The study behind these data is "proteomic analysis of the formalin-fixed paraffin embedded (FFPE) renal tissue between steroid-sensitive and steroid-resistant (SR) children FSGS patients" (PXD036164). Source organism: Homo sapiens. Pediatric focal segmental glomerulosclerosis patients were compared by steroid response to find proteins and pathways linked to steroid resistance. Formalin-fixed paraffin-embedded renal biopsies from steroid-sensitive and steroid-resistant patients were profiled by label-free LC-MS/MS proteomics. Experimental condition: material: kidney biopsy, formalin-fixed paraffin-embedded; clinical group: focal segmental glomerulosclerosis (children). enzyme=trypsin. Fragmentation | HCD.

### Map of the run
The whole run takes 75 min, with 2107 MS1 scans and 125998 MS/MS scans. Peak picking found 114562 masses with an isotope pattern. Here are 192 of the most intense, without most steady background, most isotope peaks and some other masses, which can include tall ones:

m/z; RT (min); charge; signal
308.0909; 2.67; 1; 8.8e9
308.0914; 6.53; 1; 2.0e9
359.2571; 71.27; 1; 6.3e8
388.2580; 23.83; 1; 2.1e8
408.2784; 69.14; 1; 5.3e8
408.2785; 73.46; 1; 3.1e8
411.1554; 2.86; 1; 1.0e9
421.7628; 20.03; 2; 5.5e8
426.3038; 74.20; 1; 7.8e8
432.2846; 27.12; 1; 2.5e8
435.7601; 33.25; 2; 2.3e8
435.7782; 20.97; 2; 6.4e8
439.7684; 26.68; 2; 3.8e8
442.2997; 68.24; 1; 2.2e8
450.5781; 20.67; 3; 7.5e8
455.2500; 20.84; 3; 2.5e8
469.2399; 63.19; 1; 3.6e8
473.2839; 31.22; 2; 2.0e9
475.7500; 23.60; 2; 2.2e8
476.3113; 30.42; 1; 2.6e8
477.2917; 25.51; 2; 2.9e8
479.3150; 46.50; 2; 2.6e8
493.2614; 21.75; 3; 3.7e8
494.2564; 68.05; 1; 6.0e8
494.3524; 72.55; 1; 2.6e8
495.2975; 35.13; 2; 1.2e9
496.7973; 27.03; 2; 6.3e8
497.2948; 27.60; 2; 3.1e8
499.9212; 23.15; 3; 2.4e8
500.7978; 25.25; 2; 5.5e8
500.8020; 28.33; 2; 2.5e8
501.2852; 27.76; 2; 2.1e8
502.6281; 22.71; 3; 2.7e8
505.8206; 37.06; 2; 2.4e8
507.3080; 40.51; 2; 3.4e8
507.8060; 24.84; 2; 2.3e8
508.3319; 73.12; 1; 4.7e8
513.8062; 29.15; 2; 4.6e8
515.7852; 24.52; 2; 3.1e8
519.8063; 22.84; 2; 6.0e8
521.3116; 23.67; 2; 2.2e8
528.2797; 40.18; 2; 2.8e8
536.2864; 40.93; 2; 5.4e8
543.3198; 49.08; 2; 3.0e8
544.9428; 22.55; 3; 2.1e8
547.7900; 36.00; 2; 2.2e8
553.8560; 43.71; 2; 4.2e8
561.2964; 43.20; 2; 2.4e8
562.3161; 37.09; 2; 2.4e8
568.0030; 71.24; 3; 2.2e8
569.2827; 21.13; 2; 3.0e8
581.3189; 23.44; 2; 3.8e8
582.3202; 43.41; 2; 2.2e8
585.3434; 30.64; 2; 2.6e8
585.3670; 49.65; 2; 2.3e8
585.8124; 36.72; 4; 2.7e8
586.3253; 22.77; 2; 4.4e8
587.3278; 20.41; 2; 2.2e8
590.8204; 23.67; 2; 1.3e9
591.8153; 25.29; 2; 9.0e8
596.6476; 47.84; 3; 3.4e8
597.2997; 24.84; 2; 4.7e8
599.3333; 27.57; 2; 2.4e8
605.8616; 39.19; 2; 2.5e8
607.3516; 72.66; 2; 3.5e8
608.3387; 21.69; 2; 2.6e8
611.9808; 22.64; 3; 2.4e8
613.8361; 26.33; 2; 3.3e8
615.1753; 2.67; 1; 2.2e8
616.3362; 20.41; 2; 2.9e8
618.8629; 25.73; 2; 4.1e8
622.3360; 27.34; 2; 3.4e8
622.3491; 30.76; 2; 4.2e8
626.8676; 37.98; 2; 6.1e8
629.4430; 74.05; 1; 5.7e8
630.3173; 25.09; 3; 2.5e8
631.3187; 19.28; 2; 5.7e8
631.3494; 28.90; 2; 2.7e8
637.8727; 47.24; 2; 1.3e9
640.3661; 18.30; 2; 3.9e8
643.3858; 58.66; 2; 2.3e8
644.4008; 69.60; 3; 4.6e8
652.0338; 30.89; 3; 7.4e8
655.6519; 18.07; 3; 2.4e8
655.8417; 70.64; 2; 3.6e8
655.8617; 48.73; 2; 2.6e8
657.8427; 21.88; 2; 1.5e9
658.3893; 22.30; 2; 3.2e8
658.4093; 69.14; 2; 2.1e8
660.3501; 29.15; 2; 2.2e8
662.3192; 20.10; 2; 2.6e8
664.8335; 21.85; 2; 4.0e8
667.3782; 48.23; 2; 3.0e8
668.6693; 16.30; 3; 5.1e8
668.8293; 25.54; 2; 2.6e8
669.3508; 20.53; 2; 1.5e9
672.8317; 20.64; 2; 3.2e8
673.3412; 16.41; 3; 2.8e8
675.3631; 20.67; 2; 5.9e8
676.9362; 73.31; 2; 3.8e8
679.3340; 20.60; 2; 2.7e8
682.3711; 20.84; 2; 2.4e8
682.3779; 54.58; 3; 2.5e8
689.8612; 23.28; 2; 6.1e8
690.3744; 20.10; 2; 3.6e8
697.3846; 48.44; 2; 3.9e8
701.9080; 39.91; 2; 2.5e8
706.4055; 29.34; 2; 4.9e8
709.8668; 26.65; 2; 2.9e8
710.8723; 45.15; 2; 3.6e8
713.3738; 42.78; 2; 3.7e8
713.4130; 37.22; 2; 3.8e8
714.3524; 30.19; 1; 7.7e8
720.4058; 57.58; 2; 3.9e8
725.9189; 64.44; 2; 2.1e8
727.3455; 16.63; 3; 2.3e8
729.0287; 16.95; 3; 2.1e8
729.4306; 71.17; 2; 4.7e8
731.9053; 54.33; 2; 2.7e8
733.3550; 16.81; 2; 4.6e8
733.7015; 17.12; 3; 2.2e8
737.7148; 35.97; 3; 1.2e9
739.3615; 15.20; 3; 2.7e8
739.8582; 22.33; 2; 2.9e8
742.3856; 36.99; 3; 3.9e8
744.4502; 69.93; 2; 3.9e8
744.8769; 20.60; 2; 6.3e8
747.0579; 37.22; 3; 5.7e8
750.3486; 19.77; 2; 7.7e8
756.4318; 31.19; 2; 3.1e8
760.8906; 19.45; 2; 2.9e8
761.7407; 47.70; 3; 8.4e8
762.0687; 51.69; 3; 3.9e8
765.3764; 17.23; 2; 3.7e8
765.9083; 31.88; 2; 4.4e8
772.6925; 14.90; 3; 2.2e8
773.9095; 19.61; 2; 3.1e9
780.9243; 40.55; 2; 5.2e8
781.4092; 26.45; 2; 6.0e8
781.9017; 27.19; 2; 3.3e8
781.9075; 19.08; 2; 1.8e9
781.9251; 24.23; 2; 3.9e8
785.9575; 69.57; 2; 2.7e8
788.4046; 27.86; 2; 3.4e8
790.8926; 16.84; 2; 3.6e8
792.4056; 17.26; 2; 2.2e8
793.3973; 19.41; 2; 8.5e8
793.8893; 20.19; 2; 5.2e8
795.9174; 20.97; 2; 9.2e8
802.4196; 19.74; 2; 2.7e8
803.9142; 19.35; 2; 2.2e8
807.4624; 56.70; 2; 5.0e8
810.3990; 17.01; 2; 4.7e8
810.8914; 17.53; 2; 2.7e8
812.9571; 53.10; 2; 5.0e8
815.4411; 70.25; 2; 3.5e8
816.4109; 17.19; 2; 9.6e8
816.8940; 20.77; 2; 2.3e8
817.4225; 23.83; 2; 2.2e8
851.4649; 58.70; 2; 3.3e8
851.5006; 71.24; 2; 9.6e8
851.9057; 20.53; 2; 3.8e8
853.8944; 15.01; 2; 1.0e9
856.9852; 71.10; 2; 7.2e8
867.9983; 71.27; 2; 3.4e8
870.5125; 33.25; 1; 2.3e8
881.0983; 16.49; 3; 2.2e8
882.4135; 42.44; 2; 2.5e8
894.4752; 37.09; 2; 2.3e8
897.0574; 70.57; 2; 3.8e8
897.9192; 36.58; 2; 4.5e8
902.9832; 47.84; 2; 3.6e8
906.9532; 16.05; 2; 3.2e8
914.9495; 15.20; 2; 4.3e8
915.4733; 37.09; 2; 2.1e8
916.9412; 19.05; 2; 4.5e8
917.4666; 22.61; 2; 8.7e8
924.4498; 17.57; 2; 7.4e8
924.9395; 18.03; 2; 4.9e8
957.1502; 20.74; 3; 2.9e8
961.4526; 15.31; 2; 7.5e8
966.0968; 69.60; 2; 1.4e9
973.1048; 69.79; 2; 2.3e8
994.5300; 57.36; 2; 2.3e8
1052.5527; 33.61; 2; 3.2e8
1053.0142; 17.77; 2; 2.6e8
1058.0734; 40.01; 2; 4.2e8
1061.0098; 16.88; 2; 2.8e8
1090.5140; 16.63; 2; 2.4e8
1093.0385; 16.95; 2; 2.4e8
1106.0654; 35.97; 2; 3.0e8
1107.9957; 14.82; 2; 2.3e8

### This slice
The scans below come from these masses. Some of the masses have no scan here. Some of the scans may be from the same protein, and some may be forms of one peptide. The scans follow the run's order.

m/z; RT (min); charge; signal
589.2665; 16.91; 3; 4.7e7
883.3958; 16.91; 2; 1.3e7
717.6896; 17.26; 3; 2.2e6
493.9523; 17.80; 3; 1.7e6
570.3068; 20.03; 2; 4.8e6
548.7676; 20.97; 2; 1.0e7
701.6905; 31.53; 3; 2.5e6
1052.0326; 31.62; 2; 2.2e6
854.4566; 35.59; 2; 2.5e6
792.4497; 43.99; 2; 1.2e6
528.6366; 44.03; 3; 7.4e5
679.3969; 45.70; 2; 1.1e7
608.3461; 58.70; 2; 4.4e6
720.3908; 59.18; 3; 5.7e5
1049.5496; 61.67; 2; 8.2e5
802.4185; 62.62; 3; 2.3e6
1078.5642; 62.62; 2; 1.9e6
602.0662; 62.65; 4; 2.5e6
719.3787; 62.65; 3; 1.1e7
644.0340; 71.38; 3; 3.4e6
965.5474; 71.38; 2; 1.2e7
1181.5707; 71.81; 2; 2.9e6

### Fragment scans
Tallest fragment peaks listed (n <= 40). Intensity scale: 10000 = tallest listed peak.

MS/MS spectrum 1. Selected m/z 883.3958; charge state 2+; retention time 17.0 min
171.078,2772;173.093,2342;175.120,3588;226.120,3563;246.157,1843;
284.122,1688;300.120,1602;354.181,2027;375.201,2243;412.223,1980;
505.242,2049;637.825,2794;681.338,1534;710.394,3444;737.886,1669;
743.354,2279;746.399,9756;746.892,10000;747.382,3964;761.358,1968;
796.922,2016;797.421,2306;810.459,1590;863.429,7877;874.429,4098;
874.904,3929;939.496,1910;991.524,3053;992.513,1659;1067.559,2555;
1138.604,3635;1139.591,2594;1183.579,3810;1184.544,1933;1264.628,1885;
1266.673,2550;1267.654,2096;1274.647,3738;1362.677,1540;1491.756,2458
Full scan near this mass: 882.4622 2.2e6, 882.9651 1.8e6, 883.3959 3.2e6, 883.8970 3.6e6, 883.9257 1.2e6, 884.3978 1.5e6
Fragment matches: 175.120 is y1 | 246.157 is y2 | 375.201 is y3 | 412.223 is internal PADK | 637.825 is y11++ | 681.338 is y12++ | 761.358 is y13++ | 863.429 is y7 | 991.524 is y8 | 1274.647 is y11
ID: EDC[Carbamidomethyl]SPADKPYIDEAR 99%

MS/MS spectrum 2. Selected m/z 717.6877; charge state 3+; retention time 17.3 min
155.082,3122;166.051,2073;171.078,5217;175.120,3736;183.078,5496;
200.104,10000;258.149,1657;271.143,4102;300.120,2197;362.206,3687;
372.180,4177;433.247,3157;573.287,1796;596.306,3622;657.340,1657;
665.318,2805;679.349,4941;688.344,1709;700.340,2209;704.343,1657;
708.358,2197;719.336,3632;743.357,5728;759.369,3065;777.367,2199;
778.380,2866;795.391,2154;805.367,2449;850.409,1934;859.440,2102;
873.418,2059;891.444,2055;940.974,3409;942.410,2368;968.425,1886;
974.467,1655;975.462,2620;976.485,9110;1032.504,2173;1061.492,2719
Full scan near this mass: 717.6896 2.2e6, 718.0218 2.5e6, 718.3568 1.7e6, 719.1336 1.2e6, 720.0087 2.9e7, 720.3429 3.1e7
Fragment matches: 183.078 is b2-NH3 | 200.104 is b2 | 258.149 is y2-NH3 | 271.143 is b3 | 362.206 is y3 | 433.247 is y4 | 596.306 is y5 | 688.344 is b13-NH3++ | 759.369 is y6 | 778.380 is b14++ | 795.391 is y14++ | 859.440 is y15++ | 873.418 is y7 | 940.974 is y16++ | 974.467 is y8 | 976.485 is y17++ | 1061.492 is y9
ID: AQAYQTGK[Methyl]DISTNYYASQK 65%; alternatively AQAYQTGKD[Methyl]ISTNYYASQK 20%; alternatively other 15%

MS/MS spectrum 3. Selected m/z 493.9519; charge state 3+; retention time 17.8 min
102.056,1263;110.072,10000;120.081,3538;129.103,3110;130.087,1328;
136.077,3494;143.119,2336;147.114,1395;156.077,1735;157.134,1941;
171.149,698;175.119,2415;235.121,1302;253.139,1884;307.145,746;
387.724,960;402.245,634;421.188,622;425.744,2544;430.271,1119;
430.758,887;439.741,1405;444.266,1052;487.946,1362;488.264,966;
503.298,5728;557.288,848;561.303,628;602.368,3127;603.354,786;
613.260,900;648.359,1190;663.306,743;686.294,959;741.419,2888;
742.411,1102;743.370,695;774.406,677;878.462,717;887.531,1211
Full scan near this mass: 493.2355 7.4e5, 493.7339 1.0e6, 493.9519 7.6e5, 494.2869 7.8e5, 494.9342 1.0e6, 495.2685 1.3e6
Fragment matches: 102.056 is E immonium | 110.072 is H immonium | 157.134 is a2 | 175.119 is y1 | 402.245 is y3 | 439.741 is b8++ | 487.946 is precursor-H2O+++ | 488.264 is precursor-NH3+++ | 503.298 is y4 | 602.368 is y5 | 648.359 is y11++ | 741.419 is b7 | 878.462 is b8
ID: AIK[Methyl]ELGDHVTNLR 55%; alternatively AIKE[Methyl]LGDHVTNLR 20%; alternatively AIKELGD[Methyl]HVTNLR 15%; alternatively other 10%

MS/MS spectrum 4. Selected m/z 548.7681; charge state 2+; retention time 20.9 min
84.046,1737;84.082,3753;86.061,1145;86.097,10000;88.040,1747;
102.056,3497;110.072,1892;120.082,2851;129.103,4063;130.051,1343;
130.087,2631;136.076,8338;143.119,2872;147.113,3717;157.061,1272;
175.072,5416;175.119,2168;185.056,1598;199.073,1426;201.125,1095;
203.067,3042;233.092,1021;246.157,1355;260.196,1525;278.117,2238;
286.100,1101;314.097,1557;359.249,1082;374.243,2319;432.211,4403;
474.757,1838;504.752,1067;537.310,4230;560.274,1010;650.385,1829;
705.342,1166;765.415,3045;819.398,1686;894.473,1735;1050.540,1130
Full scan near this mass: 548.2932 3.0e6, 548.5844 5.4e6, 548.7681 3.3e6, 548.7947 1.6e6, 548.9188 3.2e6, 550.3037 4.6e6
Fragment matches: 84.046 is E-H2O immonium | 84.082 is K-NH3 immonium | 86.097 is L/I immonium | 88.040 is a1 | 102.056 is E immonium | 129.103 is y1-H2O | 130.087 is y1-NH3 | 136.076 is Y immonium | 147.113 is y1 | 175.072 is a2 | 185.056 is b2-H2O | 203.067 is b2 | 260.196 is y2 | 278.117 is internal YN | 314.097 is b3-H2O | 374.243 is y3 | 537.310 is y4 | 650.385 is y5 | 765.415 is y6 | 894.473 is y7
ID: DSEDIYNLK 99%

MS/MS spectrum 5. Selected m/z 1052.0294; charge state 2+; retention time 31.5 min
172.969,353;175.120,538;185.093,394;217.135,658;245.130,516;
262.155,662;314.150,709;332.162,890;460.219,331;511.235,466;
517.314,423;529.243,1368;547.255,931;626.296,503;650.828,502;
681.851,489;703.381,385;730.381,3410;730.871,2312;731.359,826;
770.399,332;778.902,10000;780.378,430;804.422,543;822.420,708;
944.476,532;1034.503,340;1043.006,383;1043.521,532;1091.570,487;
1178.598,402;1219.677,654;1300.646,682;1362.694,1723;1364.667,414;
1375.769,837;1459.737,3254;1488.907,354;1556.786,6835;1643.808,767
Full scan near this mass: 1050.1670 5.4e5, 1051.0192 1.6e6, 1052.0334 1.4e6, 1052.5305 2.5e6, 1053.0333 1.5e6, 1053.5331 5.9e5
Fragment matches: 175.120 is y1 | 185.093 is internal SP | 217.135 is internal PF-CO | 245.130 is internal PF | 262.155 is y2 | 314.150 is internal SPF-H2O | 332.162 is internal SPF | 460.219 is b5 | 517.314 is y5 | 529.243 is b6-H2O | 547.255 is b6 | 626.296 is b7-H2O | 681.851 is y14++ | 703.381 is y7 | 730.381 is y15++ | 770.399 is y16-NH3++ | 778.902 is y16++ | 804.422 is y8 | 822.420 is y17++ | 944.476 is y19++ | 1043.006 is precursor-H2O++ | 1043.521 is precursor-NH3++ | 1091.570 is y11 | 1178.598 is y12 | 1362.694 is y14 | 1459.737 is y15 | 1556.786 is y16 | 1643.808 is y17
ID: AGSPFSPPPSSSSLTGEAAISR 99%

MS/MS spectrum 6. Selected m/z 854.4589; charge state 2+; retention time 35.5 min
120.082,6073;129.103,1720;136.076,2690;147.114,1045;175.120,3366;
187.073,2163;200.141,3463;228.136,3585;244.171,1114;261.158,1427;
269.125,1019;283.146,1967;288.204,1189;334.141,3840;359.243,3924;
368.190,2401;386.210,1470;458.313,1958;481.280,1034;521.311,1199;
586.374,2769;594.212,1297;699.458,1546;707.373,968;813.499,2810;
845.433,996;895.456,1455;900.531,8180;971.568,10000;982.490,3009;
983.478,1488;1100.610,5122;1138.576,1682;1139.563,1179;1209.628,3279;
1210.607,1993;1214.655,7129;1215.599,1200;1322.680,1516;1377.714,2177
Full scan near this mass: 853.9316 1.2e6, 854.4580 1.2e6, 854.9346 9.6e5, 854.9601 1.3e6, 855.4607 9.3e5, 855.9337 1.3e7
Fragment matches: 120.082 is F immonium | 129.103 is y1-H2O | 147.114 is y1 | 200.141 is a2 | 228.136 is b2 | 261.158 is y2 | 368.190 is b4-H2O | 386.210 is b4 | 481.280 is b5-H2O | 521.311 is y4 | 895.456 is y8 | 982.490 is y9 | 1138.576 is y10 | 1209.628 is y11 | 1322.680 is y12
ID: NLGTIAK[Formyl]SGTSEFLNK 90%

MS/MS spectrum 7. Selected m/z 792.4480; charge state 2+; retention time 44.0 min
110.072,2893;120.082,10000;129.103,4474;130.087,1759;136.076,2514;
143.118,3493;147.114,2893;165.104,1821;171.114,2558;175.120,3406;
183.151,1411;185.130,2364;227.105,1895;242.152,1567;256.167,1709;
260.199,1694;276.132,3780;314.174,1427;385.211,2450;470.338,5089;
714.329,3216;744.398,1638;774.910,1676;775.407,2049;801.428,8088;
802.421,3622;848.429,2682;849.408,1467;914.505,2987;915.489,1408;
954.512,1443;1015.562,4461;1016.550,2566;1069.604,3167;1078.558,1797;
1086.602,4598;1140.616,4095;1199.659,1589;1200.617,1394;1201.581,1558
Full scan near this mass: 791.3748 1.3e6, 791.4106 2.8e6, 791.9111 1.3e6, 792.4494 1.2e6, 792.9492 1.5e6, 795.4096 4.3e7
Fragment matches: 175.120 is y1 | 185.130 is b2 | 242.152 is internal LGA | 256.167 is b3 | 314.174 is internal AEL | 385.211 is b4 | 744.398 is y6 | 801.428 is y7 | 914.505 is y8 | 1015.562 is y9 | 1086.602 is y10
ID: LAAELATLGALEQQR 99%

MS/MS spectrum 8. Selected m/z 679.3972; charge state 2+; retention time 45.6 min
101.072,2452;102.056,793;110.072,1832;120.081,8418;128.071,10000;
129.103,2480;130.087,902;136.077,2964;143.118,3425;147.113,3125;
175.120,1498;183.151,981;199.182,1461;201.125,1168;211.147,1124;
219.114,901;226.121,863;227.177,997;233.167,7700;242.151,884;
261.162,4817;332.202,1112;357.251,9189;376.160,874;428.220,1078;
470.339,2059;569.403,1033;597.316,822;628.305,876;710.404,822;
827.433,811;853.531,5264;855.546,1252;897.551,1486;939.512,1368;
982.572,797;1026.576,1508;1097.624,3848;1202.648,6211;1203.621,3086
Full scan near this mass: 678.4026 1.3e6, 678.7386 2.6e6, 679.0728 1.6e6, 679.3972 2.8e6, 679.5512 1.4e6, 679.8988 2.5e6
Fragment matches: 102.056 is E immonium | 120.081 is F immonium | 129.103 is y1-H2O | 130.087 is y1-NH3 | 147.113 is y1 | 183.151 is internal IP-CO | 211.147 is internal IP | 219.114 is internal FA | 233.167 is a2 | 261.162 is b2 | 332.202 is b3 | 357.251 is y3 | 470.339 is y4 | 569.403 is y5 | 897.551 is y8 | 1026.576 is y9 | 1097.624 is y10
ID: IFAENDVVIPLK 99%

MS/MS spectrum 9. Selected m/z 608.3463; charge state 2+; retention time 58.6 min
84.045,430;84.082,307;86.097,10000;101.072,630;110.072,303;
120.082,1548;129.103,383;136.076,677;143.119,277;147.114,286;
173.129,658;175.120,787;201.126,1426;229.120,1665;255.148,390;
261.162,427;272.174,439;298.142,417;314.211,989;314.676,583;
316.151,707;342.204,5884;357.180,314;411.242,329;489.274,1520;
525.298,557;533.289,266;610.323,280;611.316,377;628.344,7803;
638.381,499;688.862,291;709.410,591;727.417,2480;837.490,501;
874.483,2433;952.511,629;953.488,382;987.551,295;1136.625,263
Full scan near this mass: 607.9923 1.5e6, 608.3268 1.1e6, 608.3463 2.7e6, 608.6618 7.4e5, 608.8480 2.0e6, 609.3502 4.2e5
Fragment matches: 86.097 is L/I immonium | 120.082 is F immonium | 175.120 is y1 | 201.126 is a2 | 229.120 is b2 | 255.148 is y2-NH3 | 261.162 is internal LF | 272.174 is y2 | 314.211 is a3 | 314.676 is y6++ | 342.204 is b3 | 357.180 is internal PTSA | 489.274 is b4 | 611.316 is y6-NH3 | 628.344 is y6 | 709.410 is y7-H2O | 727.417 is y7 | 874.483 is y8
ID: [Formyl]-SILFVPTSAPR 90%

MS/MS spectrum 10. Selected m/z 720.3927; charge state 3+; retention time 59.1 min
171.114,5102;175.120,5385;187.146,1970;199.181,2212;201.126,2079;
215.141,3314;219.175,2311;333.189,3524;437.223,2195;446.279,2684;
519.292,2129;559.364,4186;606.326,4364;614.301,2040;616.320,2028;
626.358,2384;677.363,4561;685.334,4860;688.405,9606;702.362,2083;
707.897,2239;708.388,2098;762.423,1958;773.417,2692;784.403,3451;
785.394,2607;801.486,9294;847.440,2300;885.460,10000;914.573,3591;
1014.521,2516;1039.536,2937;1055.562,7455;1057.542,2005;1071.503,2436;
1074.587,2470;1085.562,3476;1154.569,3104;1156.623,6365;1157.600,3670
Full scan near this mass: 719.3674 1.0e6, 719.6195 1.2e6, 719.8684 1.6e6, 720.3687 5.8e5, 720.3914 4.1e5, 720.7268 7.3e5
Fragment matches: 175.120 is y1 | 333.189 is y3 | 446.279 is y4 | 559.364 is y5 | 614.301 is b12-H2O++ | 688.405 is y6 | 801.486 is y7 | 885.460 is b9 | 914.573 is y8 | 1014.521 is b10 | 1074.587 is y9 | 1085.562 is b11
ID: EAIK[Methyl]GVGTDEAC[Carbamidomethyl]LIEILASR 45%; alternatively E[Methyl]AIKGVGTDEAC[Carbamidomethyl]LIEILASR 15%; alternatively EAIKGVGTD[Methyl]EAC[Carbamidomethyl]LIEILASR 15%; alternatively EAIKGVGTDE[Methyl]AC[Carbamidomethyl]LIEILASR 10%; alternatively other 15%

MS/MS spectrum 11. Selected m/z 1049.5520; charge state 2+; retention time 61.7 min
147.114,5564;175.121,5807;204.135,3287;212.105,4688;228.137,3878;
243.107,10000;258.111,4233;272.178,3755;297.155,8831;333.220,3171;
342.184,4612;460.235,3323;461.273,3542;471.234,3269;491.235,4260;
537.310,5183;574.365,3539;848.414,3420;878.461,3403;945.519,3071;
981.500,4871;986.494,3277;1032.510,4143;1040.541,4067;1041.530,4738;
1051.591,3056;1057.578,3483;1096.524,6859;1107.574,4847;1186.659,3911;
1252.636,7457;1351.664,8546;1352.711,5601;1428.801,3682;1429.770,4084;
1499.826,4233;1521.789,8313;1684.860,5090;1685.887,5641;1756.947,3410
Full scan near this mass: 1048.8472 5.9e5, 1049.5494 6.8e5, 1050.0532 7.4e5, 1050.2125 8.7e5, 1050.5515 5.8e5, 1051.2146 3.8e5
Fragment matches: 147.114 is y1 | 228.137 is b3 | 297.155 is b4-H2O | 537.310 is y4 | 981.500 is y8 | 1040.541 is precursor-H2O++ | 1096.524 is y9 | 1252.636 is y10 | 1521.789 is y13 | 1684.860 is y14
ID: AGVSVYGIVK[Formyl]DSEDIYNLK 40%; alternatively other 60%

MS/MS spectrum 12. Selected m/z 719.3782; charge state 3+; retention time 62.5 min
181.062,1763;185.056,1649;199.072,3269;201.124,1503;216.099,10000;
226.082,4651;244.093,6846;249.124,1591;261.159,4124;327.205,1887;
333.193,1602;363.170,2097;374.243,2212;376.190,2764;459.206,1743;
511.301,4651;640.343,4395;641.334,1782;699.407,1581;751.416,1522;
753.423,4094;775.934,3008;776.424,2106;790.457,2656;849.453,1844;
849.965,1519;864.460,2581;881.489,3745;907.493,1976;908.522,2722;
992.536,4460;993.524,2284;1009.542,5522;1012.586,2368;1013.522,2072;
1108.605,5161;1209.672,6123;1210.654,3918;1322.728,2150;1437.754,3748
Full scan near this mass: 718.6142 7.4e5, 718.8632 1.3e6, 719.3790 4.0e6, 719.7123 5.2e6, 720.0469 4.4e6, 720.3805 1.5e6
Fragment matches: 201.124 is internal TV | 216.099 is a2 | 226.082 is b2-H2O | 244.093 is b2 | 249.124 is internal TF | 261.159 is y2 | 363.170 is internal NTF | 374.243 is y3 | 376.190 is internal FLD | 511.301 is y4 | 640.343 is y5 | 753.423 is y6 | 775.934 is y13++ | 849.453 is y14++ | 864.460 is y7-NH3 | 881.489 is y7 | 992.536 is y8-NH3 | 1009.542 is y8 | 1108.605 is y9 | 1209.672 is y10 | 1322.728 is y11 | 1437.754 is y12
ID: NENTFLDLTVQQIEHLNK 99%

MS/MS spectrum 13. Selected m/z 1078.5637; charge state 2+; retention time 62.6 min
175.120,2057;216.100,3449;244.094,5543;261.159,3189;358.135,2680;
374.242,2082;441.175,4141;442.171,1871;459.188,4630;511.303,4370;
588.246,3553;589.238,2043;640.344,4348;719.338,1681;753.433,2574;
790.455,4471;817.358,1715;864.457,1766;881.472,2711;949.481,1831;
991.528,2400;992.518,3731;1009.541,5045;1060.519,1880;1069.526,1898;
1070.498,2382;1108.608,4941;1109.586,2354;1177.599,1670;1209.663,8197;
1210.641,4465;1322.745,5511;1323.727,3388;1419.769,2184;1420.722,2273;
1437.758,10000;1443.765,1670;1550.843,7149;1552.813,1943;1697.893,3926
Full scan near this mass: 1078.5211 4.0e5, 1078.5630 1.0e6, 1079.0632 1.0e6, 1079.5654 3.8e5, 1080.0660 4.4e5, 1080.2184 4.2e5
The same neutral mass as scan 12, in a different charge state and at about the same time. Shared peaks include that scan's y5, y6, y7, y8, y9, y10, y11 and y12.
Fragment matches: 216.100 is a2 | 244.094 is b2 | 261.159 is y2 | 358.135 is b3 | 374.242 is y3 | 441.175 is b4-H2O | 459.188 is b4 | 511.303 is y4 | 588.246 is b5-H2O | 640.344 is y5 | 719.338 is b6 | 753.433 is y6 | 864.457 is y7-NH3 | 881.472 is y7 | 991.528 is y8-H2O | 992.518 is y8-NH3 | 1009.541 is y8 | 1108.608 is y9 | 1209.663 is y10 | 1322.745 is y11 | 1419.769 is y12-H2O | 1420.722 is y12-NH3 | 1437.758 is y12 | 1550.843 is y13 | 1697.893 is y14
ID: NENTFLDLTVQQIEHLNK 99%

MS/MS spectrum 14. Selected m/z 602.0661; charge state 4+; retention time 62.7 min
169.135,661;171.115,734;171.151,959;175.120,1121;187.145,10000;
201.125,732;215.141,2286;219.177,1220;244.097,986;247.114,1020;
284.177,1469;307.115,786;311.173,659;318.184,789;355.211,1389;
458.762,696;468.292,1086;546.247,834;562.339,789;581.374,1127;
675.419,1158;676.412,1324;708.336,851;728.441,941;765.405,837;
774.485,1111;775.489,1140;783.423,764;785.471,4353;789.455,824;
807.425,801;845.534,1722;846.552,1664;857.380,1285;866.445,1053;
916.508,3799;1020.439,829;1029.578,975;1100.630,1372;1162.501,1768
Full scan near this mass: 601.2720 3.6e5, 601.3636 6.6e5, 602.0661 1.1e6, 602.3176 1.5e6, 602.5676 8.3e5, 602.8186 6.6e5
Fragment matches: 187.145 is a2 | 215.141 is b2 | 284.177 is y2 | 318.184 is internal GFI | 355.211 is y3 | 458.762 is y8++ | 468.292 is y4 | 546.247 is b5 | 581.374 is y5 | 728.441 is y6 | 785.471 is y7 | 866.445 is y16++ | 916.508 is y8 | 1029.578 is y9 | 1100.630 is y10
ID: TLDDTKPEGNYAAIMGFILAHK 99%

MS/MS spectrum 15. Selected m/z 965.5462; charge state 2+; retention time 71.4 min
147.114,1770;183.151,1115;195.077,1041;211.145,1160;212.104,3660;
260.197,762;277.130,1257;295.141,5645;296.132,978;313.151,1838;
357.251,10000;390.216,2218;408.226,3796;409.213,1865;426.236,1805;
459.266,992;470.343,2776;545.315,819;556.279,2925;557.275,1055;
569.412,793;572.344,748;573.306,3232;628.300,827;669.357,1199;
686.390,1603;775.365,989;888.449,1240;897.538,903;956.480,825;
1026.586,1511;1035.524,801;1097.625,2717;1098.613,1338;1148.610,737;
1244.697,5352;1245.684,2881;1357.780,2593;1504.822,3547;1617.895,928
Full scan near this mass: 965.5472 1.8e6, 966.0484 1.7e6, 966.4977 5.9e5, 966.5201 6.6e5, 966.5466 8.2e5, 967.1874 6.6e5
Against scan 8, the neutral mass is about 572.30 Da heavier. The peaks in common include that scan's y1, y3, y8, y9 and y10.
Fragment matches: 147.114 is y1 | 183.151 is internal IP-CO | 195.077 is b2-NH3 | 211.145 is internal IP | 212.104 is b2 | 260.197 is y2 | 295.141 is b3-H2O | 313.151 is b3 | 357.251 is y3 | 408.226 is b4-H2O | 409.213 is b4-NH3 | 426.236 is b4 | 459.266 is internal PTLF | 545.315 is a5 | 556.279 is b5-NH3 | 572.344 is internal PTLFI | 573.306 is b5 | 669.357 is b6-NH3 | 686.390 is b6 | 897.538 is y8 | 1026.586 is y9 | 1097.625 is y10 | 1244.697 is y11 | 1357.780 is y12
ID: NPTLFIFAENDVVIPLK 99%

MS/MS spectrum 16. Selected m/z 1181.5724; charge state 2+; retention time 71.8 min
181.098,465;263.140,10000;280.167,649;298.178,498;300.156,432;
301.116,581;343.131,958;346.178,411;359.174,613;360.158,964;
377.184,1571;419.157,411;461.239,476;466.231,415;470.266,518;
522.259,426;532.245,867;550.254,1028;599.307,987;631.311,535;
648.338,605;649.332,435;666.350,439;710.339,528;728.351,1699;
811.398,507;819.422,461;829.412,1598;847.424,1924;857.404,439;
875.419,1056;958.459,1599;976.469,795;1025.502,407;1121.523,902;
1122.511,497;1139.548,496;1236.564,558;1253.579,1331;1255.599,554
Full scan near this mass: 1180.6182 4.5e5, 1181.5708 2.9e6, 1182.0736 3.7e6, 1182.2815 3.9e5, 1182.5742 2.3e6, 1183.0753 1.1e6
Fragment matches: 263.140 is y2 | 280.167 is internal PTV-H2O | 298.178 is internal PTV | 300.156 is internal IGE | 346.178 is b3-H2O | 359.174 is y3-H2O | 360.158 is y3-NH3 | 377.184 is y3 | 522.259 is a5 | 532.245 is b5-H2O | 550.254 is b5 | 599.307 is internal PSTLAE | 819.422 is a8 | 829.412 is b8-H2O | 847.424 is b8
ID: YSIGEPTVPSTLAEEFTYNPF 60%; alternatively other 40%

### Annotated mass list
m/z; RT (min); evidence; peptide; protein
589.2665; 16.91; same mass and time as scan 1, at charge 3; EDC[Carbamidomethyl]SPADKPYIDEAR; CMBL
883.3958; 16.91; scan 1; EDC[Carbamidomethyl]SPADKPYIDEAR; CMBL
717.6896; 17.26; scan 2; AQAYQTGK[Methyl]DISTNYYASQK (site uncertain); HSP90B1
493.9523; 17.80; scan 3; AIK[Methyl]ELGDHVTNLR (site uncertain); FTH1
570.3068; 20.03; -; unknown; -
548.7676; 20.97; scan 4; DSEDIYNLK; CMBL
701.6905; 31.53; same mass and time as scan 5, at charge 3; AGSPFSPPPSSSSLTGEAAISR; PDLIM2
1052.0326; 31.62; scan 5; AGSPFSPPPSSSSLTGEAAISR; PDLIM2
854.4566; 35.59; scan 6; NLGTIAK[Formyl]SGTSEFLNK; HSP90B1
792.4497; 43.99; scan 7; LAAELATLGALEQQR; FAM98C
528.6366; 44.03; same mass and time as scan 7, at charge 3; LAAELATLGALEQQR; FAM98C
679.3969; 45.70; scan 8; IFAENDVVIPLK; CMBL
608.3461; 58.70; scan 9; [Formyl]-SILFVPTSAPR; HSP90B1
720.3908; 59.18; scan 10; EAIK[Methyl]GVGTDEAC[Carbamidomethyl]LIEILASR (site uncertain); ANXA11
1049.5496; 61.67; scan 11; AGVSVYGIVK[Formyl]DSEDIYNLK (only a guess); CMBL, if the peptide is right
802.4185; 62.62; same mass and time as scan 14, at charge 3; TLDDTKPEGNYAAIMGFILAHK; MAOB
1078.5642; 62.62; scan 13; NENTFLDLTVQQIEHLNK; UGP2
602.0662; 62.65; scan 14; TLDDTKPEGNYAAIMGFILAHK; MAOB
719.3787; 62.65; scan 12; NENTFLDLTVQQIEHLNK; UGP2
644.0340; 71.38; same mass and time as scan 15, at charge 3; NPTLFIFAENDVVIPLK; CMBL
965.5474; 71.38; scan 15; NPTLFIFAENDVVIPLK; CMBL
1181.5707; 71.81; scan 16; YSIGEPTVPSTLAEEFTYNPF (uncertain); HAGH, if the peptide is right

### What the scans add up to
- Scans 1, 4, 8 and 15: 4 peptides of Carboxymethylenebutenolidase homolog (CMBL, Q96DG6). These scans cover residues 160-185 and 220-234 of its 245 residues. Scan 11 may belong here too.
- Scans 2, 6 and 9: 3 peptides of Endoplasmin (HSP90B1, P14625). These scans cover residues 162-177, 385-395 and 664-682 of its 803 residues.